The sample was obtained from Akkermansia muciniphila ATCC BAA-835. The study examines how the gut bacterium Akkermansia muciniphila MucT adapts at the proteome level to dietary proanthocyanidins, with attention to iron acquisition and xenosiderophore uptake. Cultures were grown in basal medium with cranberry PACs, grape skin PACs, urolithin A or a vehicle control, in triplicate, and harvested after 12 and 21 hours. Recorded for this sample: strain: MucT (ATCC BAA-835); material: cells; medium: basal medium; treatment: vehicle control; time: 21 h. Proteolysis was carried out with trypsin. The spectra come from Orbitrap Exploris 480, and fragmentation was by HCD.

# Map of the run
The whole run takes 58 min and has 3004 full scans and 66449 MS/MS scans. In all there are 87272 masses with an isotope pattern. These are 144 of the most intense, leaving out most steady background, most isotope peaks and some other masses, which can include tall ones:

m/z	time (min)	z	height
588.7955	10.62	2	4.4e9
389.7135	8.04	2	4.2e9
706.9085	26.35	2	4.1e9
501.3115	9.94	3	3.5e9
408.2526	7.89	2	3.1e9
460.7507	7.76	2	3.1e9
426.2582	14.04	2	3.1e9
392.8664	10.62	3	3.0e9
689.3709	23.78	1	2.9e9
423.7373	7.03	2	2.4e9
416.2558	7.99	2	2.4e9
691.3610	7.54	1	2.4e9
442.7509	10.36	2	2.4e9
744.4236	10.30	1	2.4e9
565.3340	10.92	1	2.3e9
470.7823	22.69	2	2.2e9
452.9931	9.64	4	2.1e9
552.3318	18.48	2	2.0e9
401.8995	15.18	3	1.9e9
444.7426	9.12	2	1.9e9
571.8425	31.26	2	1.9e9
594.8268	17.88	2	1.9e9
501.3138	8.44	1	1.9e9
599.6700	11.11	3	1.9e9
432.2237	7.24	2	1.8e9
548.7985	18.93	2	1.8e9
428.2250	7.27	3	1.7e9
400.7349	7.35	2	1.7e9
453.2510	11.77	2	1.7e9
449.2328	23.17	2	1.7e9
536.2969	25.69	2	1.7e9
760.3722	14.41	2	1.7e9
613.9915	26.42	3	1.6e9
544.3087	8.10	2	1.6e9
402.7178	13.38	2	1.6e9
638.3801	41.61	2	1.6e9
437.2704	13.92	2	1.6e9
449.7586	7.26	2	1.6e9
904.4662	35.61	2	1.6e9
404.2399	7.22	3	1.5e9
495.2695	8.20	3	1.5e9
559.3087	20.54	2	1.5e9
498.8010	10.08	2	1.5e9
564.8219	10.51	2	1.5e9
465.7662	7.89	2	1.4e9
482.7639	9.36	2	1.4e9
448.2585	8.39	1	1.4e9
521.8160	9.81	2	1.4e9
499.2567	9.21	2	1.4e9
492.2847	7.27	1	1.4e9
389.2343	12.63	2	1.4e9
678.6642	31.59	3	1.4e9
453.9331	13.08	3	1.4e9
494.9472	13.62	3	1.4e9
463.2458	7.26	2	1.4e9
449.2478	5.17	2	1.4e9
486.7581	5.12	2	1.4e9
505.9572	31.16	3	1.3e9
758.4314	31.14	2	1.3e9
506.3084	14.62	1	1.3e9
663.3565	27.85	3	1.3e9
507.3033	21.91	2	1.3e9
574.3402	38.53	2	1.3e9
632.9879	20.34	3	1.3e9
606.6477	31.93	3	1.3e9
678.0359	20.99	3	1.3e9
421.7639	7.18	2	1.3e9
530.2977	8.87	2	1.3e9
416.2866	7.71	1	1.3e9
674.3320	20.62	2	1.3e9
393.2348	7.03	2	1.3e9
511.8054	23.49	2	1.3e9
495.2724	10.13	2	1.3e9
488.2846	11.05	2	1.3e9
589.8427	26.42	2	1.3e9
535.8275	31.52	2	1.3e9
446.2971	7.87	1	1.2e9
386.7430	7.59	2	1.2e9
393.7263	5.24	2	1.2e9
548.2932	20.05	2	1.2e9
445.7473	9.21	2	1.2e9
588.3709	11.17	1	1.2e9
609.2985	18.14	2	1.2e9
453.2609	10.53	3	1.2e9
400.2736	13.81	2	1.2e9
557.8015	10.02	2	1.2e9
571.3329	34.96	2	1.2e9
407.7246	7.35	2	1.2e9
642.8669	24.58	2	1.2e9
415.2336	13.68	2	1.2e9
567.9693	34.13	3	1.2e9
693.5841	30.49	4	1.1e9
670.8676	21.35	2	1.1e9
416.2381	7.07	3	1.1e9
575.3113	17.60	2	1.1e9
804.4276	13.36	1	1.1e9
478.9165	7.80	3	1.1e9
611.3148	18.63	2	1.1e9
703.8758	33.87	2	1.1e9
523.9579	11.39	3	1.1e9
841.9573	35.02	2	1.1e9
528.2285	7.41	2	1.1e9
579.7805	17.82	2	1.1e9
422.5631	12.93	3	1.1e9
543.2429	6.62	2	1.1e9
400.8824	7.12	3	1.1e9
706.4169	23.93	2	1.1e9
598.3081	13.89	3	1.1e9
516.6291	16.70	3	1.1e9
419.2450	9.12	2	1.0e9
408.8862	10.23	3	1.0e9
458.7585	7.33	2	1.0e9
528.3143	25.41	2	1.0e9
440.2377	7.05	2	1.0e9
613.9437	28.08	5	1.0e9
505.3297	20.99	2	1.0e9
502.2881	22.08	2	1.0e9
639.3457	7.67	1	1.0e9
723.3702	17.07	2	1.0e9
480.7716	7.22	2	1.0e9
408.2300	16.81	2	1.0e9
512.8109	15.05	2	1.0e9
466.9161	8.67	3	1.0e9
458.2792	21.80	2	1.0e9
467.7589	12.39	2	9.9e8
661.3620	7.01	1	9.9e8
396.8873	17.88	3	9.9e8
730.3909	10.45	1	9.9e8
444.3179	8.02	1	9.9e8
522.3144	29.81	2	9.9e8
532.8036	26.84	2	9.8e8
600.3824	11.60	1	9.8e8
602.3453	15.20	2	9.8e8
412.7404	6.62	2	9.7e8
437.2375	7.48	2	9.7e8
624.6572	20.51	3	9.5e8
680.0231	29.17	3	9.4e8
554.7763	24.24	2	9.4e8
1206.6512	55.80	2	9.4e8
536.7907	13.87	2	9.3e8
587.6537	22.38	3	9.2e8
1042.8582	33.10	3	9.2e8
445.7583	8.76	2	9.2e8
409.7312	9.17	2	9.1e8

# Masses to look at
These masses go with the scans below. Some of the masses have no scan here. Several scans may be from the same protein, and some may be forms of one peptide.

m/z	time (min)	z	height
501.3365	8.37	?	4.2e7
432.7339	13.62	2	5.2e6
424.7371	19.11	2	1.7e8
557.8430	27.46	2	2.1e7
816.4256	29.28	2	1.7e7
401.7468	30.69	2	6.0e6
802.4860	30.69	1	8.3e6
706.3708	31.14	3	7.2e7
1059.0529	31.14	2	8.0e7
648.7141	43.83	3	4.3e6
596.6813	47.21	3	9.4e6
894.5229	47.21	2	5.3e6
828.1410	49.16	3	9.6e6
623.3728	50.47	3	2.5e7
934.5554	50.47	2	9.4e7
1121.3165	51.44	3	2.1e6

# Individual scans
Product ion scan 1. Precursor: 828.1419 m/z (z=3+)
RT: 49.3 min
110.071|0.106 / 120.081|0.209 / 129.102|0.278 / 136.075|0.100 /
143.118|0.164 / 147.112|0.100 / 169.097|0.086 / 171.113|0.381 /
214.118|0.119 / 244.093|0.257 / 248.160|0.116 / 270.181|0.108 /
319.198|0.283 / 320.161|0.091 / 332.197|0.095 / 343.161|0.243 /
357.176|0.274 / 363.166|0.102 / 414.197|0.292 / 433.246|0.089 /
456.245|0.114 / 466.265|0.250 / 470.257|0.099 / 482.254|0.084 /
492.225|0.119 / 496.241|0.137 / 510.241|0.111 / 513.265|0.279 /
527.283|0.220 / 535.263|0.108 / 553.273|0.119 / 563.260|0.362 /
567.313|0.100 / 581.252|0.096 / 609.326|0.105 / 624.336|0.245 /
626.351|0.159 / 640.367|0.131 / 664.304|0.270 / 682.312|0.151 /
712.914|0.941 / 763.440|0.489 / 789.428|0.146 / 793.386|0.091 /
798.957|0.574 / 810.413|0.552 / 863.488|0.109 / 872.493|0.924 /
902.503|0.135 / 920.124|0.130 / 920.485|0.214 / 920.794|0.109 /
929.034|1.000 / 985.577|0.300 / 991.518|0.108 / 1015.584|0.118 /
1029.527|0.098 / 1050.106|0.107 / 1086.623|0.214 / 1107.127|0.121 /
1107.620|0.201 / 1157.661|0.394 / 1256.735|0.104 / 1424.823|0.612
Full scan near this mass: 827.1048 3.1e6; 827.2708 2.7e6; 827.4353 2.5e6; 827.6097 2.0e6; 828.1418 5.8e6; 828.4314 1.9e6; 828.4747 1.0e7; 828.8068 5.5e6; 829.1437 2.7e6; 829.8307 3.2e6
What each peak is: 120.081 -> F immonium | 129.102 -> y1-H2O | 143.118 -> a2 | 147.112 -> y1 | 169.097 -> internal PA | 171.113 -> b2 | 214.118 -> internal VN | 244.093 -> internal NE | 270.181 -> b3 | 320.161 -> internal FAT | 332.197 -> internal LFA | 343.161 -> internal VNE | 357.176 -> internal NEI | 414.197 -> internal AVNE | 433.246 -> internal LFAT | 456.245 -> internal VNEI | 496.241 -> b5-NH3 | 513.265 -> b5 | 609.326 -> b6-NH3 | 626.351 -> b6 | 712.914 -> y14^2 | 763.440 -> y15^2 | 789.428 -> y7 | 798.957 -> y16^2 | 863.488 -> y17-H2O^2 | 872.493 -> y17^2 | 902.503 -> y8 | 929.034 -> y18^2 | 985.577 -> y19^2 | 1015.584 -> y9 | 1050.106 -> y20^2 | 1086.623 -> y10 | 1107.127 -> y21^2 | 1107.620 -> y21^2 iso1 | 1157.661 -> y11 | 1256.735 -> y12 | 1424.823 -> y14
Call: VAVNEILFATPAVAAIIREGATQK
Confidence in the match: 98%

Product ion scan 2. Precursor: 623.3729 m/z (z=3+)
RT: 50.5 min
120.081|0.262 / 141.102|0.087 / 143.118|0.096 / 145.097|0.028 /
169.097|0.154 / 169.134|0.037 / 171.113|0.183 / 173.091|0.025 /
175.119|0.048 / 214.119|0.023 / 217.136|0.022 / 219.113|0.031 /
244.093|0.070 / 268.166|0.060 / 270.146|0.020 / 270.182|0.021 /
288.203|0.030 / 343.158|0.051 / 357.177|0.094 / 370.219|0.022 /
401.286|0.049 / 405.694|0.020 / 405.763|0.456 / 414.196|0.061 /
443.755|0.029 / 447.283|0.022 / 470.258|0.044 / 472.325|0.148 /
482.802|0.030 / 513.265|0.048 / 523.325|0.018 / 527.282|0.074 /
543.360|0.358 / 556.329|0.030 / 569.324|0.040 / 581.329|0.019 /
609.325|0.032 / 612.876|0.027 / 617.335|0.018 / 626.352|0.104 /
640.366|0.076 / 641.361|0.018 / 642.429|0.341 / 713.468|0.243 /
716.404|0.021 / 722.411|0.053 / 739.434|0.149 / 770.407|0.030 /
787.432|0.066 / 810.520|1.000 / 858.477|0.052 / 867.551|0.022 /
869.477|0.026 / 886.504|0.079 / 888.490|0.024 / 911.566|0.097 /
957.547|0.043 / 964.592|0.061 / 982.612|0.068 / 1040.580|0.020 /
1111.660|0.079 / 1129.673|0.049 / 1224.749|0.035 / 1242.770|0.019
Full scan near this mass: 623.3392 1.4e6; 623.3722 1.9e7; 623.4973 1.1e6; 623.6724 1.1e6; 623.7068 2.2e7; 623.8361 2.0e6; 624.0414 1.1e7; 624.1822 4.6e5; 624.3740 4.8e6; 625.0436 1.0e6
Compared with scan 1, the neutral mass is about 614.31 Da lighter. Recurring here: that scan's b2, b3, b5 and b6. Shifted by that mass: that scan's y7 to 175.119 (y1 here), y8 to 288.203 (y2 here), y9 to 401.286 (y3 here), y10 to 472.325 (y4 here), y11 to 543.360 (y5 here).
What each peak is: 120.081 -> F immonium | 141.102 -> internal PA-CO | 143.118 -> a2 | 145.097 -> internal AT-CO | 169.097 -> internal PA | 171.113 -> b2 | 173.091 -> internal AT | 175.119 -> y1 | 214.119 -> internal VN | 219.113 -> internal FA | 244.093 -> internal NE | 268.166 -> internal PAV | 270.146 -> internal ATP | 270.182 -> b3 | 288.203 -> y2 | 357.177 -> internal NEI | 401.286 -> y3 | 405.763 -> y8^2 | 414.196 -> internal AVNE | 447.283 -> y9-H2O^2 | 470.258 -> internal NEIL | 472.325 -> y4 | 482.802 -> y10-H2O^2 | 513.265 -> b5 | 523.325 -> internal PAVAAI | 543.360 -> y5 | 556.329 -> y11-H2O^2 | 609.325 -> b6-NH3 | 612.876 -> y12-H2O^2 | 626.352 -> b6 | 642.429 -> y6 | 713.468 -> y7 | 722.411 -> b7-NH3 | 739.434 -> b7 | 810.520 -> y8 | 869.477 -> b8-NH3 | 886.504 -> b8 | 911.566 -> y9 | 957.547 -> b9 | 964.592 -> y10-H2O | 982.612 -> y10 | 1040.580 -> b10-H2O | 1111.660 -> y11-H2O | 1129.673 -> y11 | 1224.749 -> y12-H2O
Call: VAVNEILFATPAVAAIIR
Confidence in the match: 99%

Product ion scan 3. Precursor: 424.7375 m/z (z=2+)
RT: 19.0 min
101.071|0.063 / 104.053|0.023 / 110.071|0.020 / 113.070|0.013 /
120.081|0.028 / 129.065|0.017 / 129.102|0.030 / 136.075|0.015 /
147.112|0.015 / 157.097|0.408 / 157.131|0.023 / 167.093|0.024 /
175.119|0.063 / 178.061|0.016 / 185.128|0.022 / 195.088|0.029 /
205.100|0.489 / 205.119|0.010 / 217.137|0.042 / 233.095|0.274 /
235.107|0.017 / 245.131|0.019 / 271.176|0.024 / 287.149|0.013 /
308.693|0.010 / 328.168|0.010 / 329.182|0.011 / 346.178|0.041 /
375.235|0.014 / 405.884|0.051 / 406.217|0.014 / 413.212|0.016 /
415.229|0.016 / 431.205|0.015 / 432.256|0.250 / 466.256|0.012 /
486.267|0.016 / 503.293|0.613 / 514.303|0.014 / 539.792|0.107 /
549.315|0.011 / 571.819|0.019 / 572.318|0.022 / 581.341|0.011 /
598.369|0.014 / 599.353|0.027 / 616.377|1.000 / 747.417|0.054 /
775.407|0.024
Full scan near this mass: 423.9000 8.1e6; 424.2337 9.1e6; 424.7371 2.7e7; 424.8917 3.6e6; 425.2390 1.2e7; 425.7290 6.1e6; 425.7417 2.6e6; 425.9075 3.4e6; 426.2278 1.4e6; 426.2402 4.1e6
What each peak is: 101.071 -> internal AG-CO | 104.053 -> M immonium | 129.065 -> internal AG | 175.119 -> y1 | 185.128 -> internal LA | 205.100 -> a2 | 217.137 -> internal ML-CO | 233.095 -> b2 | 245.131 -> internal ML | 271.176 -> y2-NH3 | 308.693 -> y6^2 | 328.168 -> b3-H2O | 329.182 -> internal LAGS | 346.178 -> b3 | 375.235 -> y3 | 415.229 -> y4-NH3 | 432.256 -> y4 | 486.267 -> y5-NH3 | 503.293 -> y5 | 598.369 -> y6-H2O | 599.353 -> y6-NH3 | 616.377 -> y6 | 747.417 -> y7
Call: TMLAGSLR
Confidence in the match: 50%
Other possibilities: TMLAGSIR 50%
These differ only by I and L, which have the same mass.

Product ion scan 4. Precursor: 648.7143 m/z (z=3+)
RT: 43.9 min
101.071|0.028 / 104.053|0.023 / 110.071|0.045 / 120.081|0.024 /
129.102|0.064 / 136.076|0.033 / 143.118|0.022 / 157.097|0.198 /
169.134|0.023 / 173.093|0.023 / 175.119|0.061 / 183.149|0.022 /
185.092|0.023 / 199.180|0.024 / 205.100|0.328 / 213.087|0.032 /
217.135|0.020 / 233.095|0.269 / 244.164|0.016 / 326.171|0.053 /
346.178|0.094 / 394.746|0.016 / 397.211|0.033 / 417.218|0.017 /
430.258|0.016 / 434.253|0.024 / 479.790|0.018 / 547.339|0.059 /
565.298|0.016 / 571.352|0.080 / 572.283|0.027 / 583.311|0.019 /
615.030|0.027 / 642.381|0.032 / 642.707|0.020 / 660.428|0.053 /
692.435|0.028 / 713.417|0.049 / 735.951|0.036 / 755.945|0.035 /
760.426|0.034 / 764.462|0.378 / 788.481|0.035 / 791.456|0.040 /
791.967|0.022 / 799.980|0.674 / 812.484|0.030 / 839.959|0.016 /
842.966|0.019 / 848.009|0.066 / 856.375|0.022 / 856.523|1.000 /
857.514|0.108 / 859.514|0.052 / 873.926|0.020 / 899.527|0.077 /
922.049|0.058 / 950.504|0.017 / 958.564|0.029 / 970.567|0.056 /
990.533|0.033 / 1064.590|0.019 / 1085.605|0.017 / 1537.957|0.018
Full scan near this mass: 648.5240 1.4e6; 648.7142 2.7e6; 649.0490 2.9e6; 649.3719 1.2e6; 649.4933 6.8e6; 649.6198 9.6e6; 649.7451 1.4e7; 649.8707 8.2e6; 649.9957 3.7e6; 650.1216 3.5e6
What each peak is: 101.071 -> Q immonium | 104.053 -> M immonium | 129.102 -> internal GV-CO | 157.097 -> internal GV | 175.119 -> y1 | 205.100 -> a2 | 233.095 -> b2 | 346.178 -> b3 | 394.746 -> y6^2 | 417.218 -> b4 | 430.258 -> y7^2 | 434.253 -> y3 | 479.790 -> y8^2 | 547.339 -> y4 | 571.352 -> y16^3 | 615.030 -> y17^3 | 642.707 -> parent-H2O^3 | 660.428 -> y5 | 692.435 -> y12^2 | 735.951 -> y13^2 | 755.945 -> b15^2 | 764.462 -> y14^2 | 788.481 -> y6 | 791.456 -> y15-NH3^2 | 799.980 -> y15^2 | 848.009 -> y16-NH3^2 | 856.523 -> y16^2 | 859.514 -> y7 | 922.049 -> y17^2 | 1085.605 -> b11
Call: TMLAGSLRGVVAQLLMKR
Confidence in the match: 50%
Other possibilities: TMLAGSIRGVVAQLLMKR 50%
These differ only by I and L, which have the same mass.

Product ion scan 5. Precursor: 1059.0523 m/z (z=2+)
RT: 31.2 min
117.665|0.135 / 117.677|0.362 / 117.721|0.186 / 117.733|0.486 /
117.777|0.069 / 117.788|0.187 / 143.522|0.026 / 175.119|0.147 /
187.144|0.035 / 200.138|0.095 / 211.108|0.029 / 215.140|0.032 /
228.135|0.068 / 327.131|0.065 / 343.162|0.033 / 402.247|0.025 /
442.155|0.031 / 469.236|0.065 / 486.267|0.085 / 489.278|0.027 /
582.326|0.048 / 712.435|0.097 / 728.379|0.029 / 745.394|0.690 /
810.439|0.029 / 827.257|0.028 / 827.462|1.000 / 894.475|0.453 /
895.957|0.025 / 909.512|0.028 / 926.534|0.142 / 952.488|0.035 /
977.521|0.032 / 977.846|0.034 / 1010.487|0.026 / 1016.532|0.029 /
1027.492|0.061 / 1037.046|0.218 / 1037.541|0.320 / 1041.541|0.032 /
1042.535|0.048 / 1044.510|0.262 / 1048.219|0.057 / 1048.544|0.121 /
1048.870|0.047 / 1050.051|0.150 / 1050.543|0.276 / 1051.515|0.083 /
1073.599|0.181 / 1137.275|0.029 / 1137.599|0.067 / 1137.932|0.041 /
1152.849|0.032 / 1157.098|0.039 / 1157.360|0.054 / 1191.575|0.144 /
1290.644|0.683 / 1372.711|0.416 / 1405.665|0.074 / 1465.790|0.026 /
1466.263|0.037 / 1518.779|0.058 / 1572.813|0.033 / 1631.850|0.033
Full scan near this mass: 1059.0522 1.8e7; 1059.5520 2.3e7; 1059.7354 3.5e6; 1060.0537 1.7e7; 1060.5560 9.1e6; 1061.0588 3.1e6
What each peak is: 175.119 -> y1 | 187.144 -> a2 | 200.138 -> internal QV-CO | 215.140 -> b2 | 228.135 -> internal QV | 402.247 -> y3 | 469.236 -> b4-NH3 | 486.267 -> b4 | 489.278 -> y4 | 582.326 -> b5-NH3 | 712.435 -> b6 | 745.394 -> y6 | 810.439 -> b7-NH3 | 827.462 -> b7 | 894.475 -> y15^2 | 909.512 -> b8-NH3 | 926.534 -> b8 | 1044.510 -> y9 | 1050.051 -> parent-H2O^2 | 1050.543 -> parent-NH3^2 | 1073.599 -> b9 | 1191.575 -> y10 | 1290.644 -> y11 | 1372.711 -> b12 | 1405.665 -> y12 | 1631.850 -> y14
Call: TIDRIIDVFPSDQQSQVR
Confidence in the match: 99%

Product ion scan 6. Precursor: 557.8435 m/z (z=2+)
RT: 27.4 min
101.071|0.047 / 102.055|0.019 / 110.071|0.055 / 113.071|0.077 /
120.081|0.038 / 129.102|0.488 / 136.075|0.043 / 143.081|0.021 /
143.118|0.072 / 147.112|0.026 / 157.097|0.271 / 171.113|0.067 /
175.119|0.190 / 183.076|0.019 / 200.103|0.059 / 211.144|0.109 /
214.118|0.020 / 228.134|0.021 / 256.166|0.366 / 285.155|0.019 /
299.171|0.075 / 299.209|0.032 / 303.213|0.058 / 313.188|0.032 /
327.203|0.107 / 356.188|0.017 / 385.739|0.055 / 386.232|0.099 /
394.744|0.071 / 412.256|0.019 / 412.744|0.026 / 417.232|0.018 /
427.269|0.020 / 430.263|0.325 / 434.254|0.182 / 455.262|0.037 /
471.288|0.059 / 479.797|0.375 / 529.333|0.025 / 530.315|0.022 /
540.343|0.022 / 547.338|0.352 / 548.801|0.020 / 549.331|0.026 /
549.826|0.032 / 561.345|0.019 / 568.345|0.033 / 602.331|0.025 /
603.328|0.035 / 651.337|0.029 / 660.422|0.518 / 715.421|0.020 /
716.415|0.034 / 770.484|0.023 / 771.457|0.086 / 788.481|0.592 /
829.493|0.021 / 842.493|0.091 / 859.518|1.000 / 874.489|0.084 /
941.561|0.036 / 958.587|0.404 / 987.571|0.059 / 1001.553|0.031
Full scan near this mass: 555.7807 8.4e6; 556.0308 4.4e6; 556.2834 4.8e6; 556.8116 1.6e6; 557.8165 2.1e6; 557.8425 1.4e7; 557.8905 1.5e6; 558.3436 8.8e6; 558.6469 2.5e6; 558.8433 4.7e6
What each peak is: 101.071 -> Q immonium | 129.102 -> a2 | 143.118 -> internal VA-CO | 157.097 -> b2 | 171.113 -> internal VA | 175.119 -> y1 | 200.103 -> internal AQ | 256.166 -> b3 | 299.171 -> internal VAQ | 299.209 -> a4 | 303.213 -> y2 | 313.188 -> internal AQL | 327.203 -> b4 | 386.232 -> y6-NH3^2 | 394.744 -> y6^2 | 412.256 -> internal VAQL | 417.232 -> y3-NH3 | 427.269 -> a5 | 430.263 -> y7^2 | 434.254 -> y3 | 455.262 -> b5 | 471.288 -> y8-NH3^2 | 479.797 -> y8^2 | 529.333 -> y9^2 | 530.315 -> y4-NH3 | 547.338 -> y4 | 549.331 -> parent-NH3^2 | 568.345 -> b6 | 660.422 -> y5 | 771.457 -> y6-NH3 | 788.481 -> y6 | 842.493 -> y7-NH3 | 859.518 -> y7 | 941.561 -> y8-NH3 | 958.587 -> y8
Call: GVVAQLLMKR
Confidence in the match: 99%

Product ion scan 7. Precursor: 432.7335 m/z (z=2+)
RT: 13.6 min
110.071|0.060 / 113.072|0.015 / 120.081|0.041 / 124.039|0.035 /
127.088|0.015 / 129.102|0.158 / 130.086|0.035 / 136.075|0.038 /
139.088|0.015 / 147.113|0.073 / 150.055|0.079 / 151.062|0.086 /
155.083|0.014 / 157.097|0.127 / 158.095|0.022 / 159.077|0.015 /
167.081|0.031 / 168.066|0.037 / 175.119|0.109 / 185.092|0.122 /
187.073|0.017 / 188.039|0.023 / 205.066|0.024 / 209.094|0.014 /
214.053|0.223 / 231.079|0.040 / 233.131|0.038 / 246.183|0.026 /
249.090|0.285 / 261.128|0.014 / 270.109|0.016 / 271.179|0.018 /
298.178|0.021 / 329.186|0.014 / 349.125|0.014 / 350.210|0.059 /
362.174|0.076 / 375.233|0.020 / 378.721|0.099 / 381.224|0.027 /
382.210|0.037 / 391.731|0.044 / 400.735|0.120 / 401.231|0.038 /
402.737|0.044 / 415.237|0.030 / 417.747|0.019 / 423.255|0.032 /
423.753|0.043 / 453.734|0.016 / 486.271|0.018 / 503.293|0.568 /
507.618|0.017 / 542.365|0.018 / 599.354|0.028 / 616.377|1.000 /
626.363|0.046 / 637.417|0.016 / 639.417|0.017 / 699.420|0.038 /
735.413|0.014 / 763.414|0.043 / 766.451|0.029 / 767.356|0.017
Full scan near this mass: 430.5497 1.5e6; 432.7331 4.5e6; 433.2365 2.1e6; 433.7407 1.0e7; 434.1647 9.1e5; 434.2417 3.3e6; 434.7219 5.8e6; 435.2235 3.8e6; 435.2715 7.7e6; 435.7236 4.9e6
What each peak is: 158.095 -> y1-NH3 | 175.119 -> y1 | 185.092 -> b2-CH4SO | 231.079 -> b2-H2O | 233.131 -> internal M(ox)L-CO | 249.090 -> b2 | 261.128 -> internal M(ox)L | 271.179 -> y2-NH3 | 298.178 -> b3-CH4SO | 350.210 -> y7-CH4SO^2 | 362.174 -> b3 | 375.233 -> y3 | 382.210 -> y7^2 | 400.735 -> parent-CH4SO^2 | 486.271 -> y5-NH3 | 503.293 -> y5 | 599.354 -> y6-NH3 | 616.377 -> y6 | 763.414 -> y7
Call: TM(ox)LAGSLR
Confidence in the match: 50%
Other possibilities: TM(ox)LAGSIR 50%
These differ only by I and L, which have the same mass.

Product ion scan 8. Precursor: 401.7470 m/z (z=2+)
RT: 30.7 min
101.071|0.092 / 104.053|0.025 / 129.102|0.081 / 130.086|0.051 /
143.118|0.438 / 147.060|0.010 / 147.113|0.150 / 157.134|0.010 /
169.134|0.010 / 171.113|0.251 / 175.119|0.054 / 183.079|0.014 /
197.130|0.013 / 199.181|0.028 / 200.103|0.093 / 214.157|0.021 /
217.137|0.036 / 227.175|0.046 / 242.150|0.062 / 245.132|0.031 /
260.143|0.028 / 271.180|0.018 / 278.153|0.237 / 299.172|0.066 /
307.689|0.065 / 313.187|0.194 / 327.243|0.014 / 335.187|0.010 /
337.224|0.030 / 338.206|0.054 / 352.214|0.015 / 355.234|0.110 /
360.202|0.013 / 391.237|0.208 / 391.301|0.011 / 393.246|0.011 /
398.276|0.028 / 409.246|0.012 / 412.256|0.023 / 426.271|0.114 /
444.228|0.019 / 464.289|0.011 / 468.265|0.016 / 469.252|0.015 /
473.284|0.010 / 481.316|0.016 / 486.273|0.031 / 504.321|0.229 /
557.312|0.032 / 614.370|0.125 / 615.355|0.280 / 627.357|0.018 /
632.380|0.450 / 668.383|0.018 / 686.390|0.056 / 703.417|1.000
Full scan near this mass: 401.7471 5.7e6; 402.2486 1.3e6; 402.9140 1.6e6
What each peak is: 101.071 -> Q immonium | 104.053 -> M immonium | 129.102 -> y1-H2O | 130.086 -> y1-NH3 | 143.118 -> a2 | 147.113 -> y1 | 171.113 -> b2 | 199.181 -> internal LL-CO | 200.103 -> internal AQ | 214.157 -> internal QL-CO | 217.137 -> internal LM-CO | 227.175 -> internal LL | 242.150 -> internal QL | 245.132 -> internal LM | 260.143 -> y2-H2O | 271.180 -> a3 | 278.153 -> y2 | 299.172 -> b3 | 313.187 -> internal AQL | 352.214 -> y6^2 | 355.234 -> internal QLL | 391.237 -> y3 | 412.256 -> b4 | 426.271 -> internal AQLL | 486.273 -> internal QLLM | 504.321 -> y4 | 615.355 -> y5-NH3 | 632.380 -> y5 | 686.390 -> y6-NH3 | 703.417 -> y6
Call: VAQLLMK
Confidence in the match: 99%

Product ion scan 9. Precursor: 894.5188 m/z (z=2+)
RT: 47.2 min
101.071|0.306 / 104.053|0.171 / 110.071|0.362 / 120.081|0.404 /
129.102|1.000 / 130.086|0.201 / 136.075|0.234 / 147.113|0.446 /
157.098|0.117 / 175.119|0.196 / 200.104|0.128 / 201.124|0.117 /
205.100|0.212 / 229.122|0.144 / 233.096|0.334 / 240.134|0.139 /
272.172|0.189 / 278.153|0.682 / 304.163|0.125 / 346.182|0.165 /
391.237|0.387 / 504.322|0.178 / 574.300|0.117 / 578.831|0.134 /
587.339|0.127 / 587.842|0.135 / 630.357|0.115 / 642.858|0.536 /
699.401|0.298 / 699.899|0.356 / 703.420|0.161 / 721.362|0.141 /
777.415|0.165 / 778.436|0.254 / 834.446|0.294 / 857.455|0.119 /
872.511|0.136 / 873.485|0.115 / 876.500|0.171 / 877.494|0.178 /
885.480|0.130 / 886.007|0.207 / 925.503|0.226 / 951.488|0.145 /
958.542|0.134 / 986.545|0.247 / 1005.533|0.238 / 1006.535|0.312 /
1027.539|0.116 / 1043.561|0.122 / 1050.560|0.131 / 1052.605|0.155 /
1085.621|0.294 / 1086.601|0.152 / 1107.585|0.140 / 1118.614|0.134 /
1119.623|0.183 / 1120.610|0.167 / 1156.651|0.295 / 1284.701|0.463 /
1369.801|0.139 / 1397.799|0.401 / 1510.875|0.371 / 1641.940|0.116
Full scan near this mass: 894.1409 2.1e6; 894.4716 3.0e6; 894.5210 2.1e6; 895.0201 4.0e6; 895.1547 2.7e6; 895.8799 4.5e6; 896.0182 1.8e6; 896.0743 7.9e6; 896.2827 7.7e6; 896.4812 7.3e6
What each peak is: 101.071 -> Q immonium | 104.053 -> M immonium | 129.102 -> y1-H2O | 130.086 -> y1-NH3 | 147.113 -> y1 | 157.098 -> internal GV | 200.104 -> internal AQ | 201.124 -> internal SL | 205.100 -> a2 | 233.096 -> b2 | 278.153 -> y2 | 346.182 -> b3 | 391.237 -> y3 | 504.322 -> y4 | 578.831 -> b12^2 | 642.858 -> b13^2 | 699.401 -> b14^2 | 699.899 -> b14^2 iso1 | 703.420 -> y6 | 886.007 -> parent-NH3^2 | 986.545 -> b10 | 1085.621 -> b11 | 1156.651 -> b12 | 1284.701 -> b13 | 1369.801 -> a14 | 1397.799 -> b14 | 1510.875 -> b15 | 1641.940 -> b16
Call: TMLAGSLRGVVAQLLMK
Confidence in the match: 50%
Other possibilities: TMLAGSIRGVVAQLLMK 50%
These differ only by I and L, which have the same mass.
Looks chimeric with: DLVNKISAETNFTQIEVFDIVQR, charge 3, m/z 893.80; its peaks: 175.119 -> y1 | 630.357 -> y5 | 876.500 -> y7 | 1005.533 -> y8 | 1118.614 -> y9

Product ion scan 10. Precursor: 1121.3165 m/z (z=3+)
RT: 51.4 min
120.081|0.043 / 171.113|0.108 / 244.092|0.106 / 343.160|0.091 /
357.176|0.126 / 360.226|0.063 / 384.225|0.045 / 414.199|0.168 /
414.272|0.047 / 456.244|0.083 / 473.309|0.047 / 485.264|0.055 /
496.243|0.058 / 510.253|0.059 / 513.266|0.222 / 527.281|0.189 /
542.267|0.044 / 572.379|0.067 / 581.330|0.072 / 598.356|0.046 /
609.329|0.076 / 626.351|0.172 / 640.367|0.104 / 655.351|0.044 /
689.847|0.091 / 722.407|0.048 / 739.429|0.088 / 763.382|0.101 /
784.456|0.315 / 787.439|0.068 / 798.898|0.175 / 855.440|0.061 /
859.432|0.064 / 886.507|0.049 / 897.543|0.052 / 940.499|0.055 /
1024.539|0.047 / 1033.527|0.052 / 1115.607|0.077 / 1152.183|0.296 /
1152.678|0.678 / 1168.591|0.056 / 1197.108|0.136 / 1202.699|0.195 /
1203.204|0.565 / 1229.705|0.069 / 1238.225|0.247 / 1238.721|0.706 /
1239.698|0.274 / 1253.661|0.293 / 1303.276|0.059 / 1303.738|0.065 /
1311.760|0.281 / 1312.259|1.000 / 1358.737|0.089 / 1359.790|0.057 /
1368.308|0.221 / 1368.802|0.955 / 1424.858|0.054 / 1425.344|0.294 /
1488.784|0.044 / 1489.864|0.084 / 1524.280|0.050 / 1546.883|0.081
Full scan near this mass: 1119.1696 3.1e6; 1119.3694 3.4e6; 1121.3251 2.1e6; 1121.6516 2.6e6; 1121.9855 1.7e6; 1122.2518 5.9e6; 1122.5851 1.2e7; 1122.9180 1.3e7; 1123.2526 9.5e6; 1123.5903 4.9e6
What each peak is: 120.081 -> F immonium | 171.113 -> b2 | 343.160 -> internal VNE | 357.176 -> internal NEI | 360.226 -> y4 | 384.225 -> b4 | 414.199 -> internal AVNE | 456.244 -> internal VNEI | 473.309 -> y5 | 496.243 -> b5-NH3 | 513.266 -> b5 | 572.379 -> y6 | 581.330 -> internal PDVIVG | 598.356 -> a6 | 609.329 -> b6-NH3 | 626.351 -> b6 | 722.407 -> b7-NH3 | 739.429 -> b7 | 784.456 -> y8 | 886.507 -> b8 | 897.543 -> y9 | 1152.183 -> y23^2 | 1152.678 -> y23^2 iso1 | 1202.699 -> y24^2 | 1203.204 -> y24^2 iso1 | 1229.705 -> y25-NH3^2 | 1238.225 -> y25^2 | 1238.721 -> y25^2 iso1 | 1311.760 -> y26^2 | 1312.259 -> y26^2 iso1 | 1359.790 -> y27-NH3^2 | 1368.308 -> y27^2 | 1368.802 -> y27^2 iso1 | 1424.858 -> y28^2
Call: VAVNEILFATPAVAAIIREGATQKIPDVIVGGK at M+1
Confidence in the match: 30%
Other possibilities: VAVNEILFATPAVAAIIREGATQ(deam)KIPDVIVGGK 10%; other 60%

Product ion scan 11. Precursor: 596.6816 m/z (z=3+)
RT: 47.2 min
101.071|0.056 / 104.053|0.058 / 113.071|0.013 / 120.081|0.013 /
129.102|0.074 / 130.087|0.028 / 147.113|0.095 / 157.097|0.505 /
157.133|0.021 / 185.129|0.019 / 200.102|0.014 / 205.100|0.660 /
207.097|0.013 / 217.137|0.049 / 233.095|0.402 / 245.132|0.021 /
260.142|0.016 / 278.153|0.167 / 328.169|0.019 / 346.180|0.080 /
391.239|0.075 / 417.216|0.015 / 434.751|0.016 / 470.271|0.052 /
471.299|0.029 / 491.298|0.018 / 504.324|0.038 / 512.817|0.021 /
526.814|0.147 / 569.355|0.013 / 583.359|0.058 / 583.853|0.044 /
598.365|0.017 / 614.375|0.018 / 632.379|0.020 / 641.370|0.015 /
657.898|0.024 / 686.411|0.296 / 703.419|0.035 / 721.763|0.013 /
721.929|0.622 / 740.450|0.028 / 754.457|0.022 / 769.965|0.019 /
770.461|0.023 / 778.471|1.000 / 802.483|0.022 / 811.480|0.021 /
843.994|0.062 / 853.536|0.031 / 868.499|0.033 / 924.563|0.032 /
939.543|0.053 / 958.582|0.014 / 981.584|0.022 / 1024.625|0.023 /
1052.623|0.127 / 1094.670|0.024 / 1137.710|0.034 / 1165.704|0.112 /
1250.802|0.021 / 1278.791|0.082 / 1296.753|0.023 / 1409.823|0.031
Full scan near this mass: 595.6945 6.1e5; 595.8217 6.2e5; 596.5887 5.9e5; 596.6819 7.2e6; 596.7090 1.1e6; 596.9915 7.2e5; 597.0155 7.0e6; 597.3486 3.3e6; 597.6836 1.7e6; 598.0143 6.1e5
What each peak is: 101.071 -> Q immonium | 104.053 -> M immonium | 129.102 -> y1-H2O | 130.087 -> y1-NH3 | 147.113 -> y1 | 157.097 -> internal GV | 157.133 -> internal LA-CO | 185.129 -> internal LA | 200.102 -> internal AQ | 205.100 -> a2 | 217.137 -> internal ML-CO | 233.095 -> b2 | 245.132 -> internal ML | 260.142 -> y2-H2O | 278.153 -> y2 | 328.169 -> b3-H2O | 346.180 -> b3 | 391.239 -> y3 | 417.216 -> b4 | 504.324 -> y4 | 632.379 -> y5 | 657.898 -> y12^2 | 686.411 -> y13^2 | 703.419 -> y6 | 721.929 -> y14^2 | 769.965 -> y15-NH3^2 | 770.461 -> y15-NH3^2 iso1 | 778.471 -> y15^2 | 802.483 -> y7 | 843.994 -> y16^2 | 958.582 -> y9
Call: TMLAGSLRGVVAQLLMK
Confidence in the match: 50%
Other possibilities: TMLAGSIRGVVAQLLMK 50%
These differ only by I and L, which have the same mass.

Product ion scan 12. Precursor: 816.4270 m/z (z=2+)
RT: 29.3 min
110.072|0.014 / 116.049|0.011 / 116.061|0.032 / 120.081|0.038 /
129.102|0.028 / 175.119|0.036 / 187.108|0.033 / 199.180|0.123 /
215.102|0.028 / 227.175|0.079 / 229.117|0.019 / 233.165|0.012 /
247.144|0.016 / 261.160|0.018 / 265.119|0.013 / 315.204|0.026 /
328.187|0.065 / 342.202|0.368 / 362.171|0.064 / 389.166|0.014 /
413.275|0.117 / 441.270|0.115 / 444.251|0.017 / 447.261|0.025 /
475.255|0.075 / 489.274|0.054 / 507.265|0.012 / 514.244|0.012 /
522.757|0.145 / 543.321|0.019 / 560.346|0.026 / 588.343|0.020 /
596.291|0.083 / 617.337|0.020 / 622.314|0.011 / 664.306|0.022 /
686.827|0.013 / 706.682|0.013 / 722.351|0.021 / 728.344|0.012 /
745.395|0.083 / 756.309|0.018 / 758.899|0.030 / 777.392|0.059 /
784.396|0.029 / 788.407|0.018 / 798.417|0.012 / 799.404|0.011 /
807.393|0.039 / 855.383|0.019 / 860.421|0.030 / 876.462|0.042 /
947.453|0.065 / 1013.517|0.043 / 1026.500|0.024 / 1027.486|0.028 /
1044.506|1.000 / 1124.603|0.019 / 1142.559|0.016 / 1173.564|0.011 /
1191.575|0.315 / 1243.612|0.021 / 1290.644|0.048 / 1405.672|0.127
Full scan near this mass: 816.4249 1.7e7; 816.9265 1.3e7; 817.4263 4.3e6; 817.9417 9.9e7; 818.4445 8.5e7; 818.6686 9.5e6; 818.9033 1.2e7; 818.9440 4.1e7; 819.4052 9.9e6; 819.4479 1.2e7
Against scan 5, this peptide measures about 485.25 Da lighter. Recurring here: scan 5's y1, y4, y6, y9, y10, y11 and y12. Shifted by that mass: scan 5's b7 to 342.202 (b3 here), b9 to 588.343 (b5 here).
What each peak is: 120.081 -> F immonium | 175.119 -> y1 | 187.108 -> internal DV-CO | 199.180 -> a2 | 215.102 -> internal DV | 227.175 -> b2 | 229.117 -> internal ID | 247.144 -> internal VF | 328.187 -> internal IDV | 342.202 -> b3 | 362.171 -> internal DVF | 413.275 -> a4 | 441.270 -> b4 | 475.255 -> internal IDVF | 489.274 -> y4 | 514.244 -> y9-NH3^2 | 522.757 -> y9^2 | 560.346 -> a5 | 588.343 -> b5 | 596.291 -> y10^2 | 617.337 -> y5 | 745.395 -> y6 | 860.421 -> y7 | 947.453 -> y8 | 1026.500 -> y9-H2O | 1027.486 -> y9-NH3 | 1044.506 -> y9 | 1173.564 -> y10-H2O | 1191.575 -> y10 | 1290.644 -> y11 | 1405.672 -> y12
Call: IIDVFPSDQQSQVR
Confidence in the match: 99%

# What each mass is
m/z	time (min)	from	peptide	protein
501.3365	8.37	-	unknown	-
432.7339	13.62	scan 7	TM(ox)LAGSLR (I or L uncertain)	Twitching motility protein (B2ULW6)
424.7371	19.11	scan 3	TMLAGSLR (I or L uncertain)	Twitching motility protein (B2ULW6)
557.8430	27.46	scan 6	GVVAQLLMKR	Twitching motility protein (B2ULW6)
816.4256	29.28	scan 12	IIDVFPSDQQSQVR	Twitching motility protein (B2ULW6)
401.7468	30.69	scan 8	VAQLLMK	Twitching motility protein (B2ULW6)
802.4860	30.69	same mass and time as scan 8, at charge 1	VAQLLMK	Twitching motility protein (B2ULW6)
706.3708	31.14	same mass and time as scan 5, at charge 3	TIDRIIDVFPSDQQSQVR	Twitching motility protein (B2ULW6)
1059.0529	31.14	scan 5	TIDRIIDVFPSDQQSQVR	Twitching motility protein (B2ULW6)
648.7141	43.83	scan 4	TMLAGSLRGVVAQLLMKR (I or L uncertain)	Twitching motility protein (B2ULW6)
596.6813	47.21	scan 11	TMLAGSLRGVVAQLLMK (I or L uncertain)	Twitching motility protein (B2ULW6)
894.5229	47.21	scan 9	TMLAGSLRGVVAQLLMK (I or L uncertain)	Twitching motility protein (B2ULW6)
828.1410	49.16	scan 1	VAVNEILFATPAVAAIIREGATQK	Twitching motility protein (B2ULW6)
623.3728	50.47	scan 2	VAVNEILFATPAVAAIIR	Twitching motility protein (B2ULW6)
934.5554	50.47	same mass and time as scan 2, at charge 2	VAVNEILFATPAVAAIIR	Twitching motility protein (B2ULW6)
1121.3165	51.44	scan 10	VAVNEILFATPAVAAIIREGATQKIPDVIVGGK at M+1 (only a guess)	Twitching motility protein (B2ULW6), if the peptide is right

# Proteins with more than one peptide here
- Scans 1, 2, 3, 4, 5, 6, 7, 8, 9, 11 and 12: 9 peptides of Twitching motility protein (Amuc_0166, B2ULW6). These scans cover residues 237-272 and 279-302 of its 364 residues. Scan 10 may belong here too.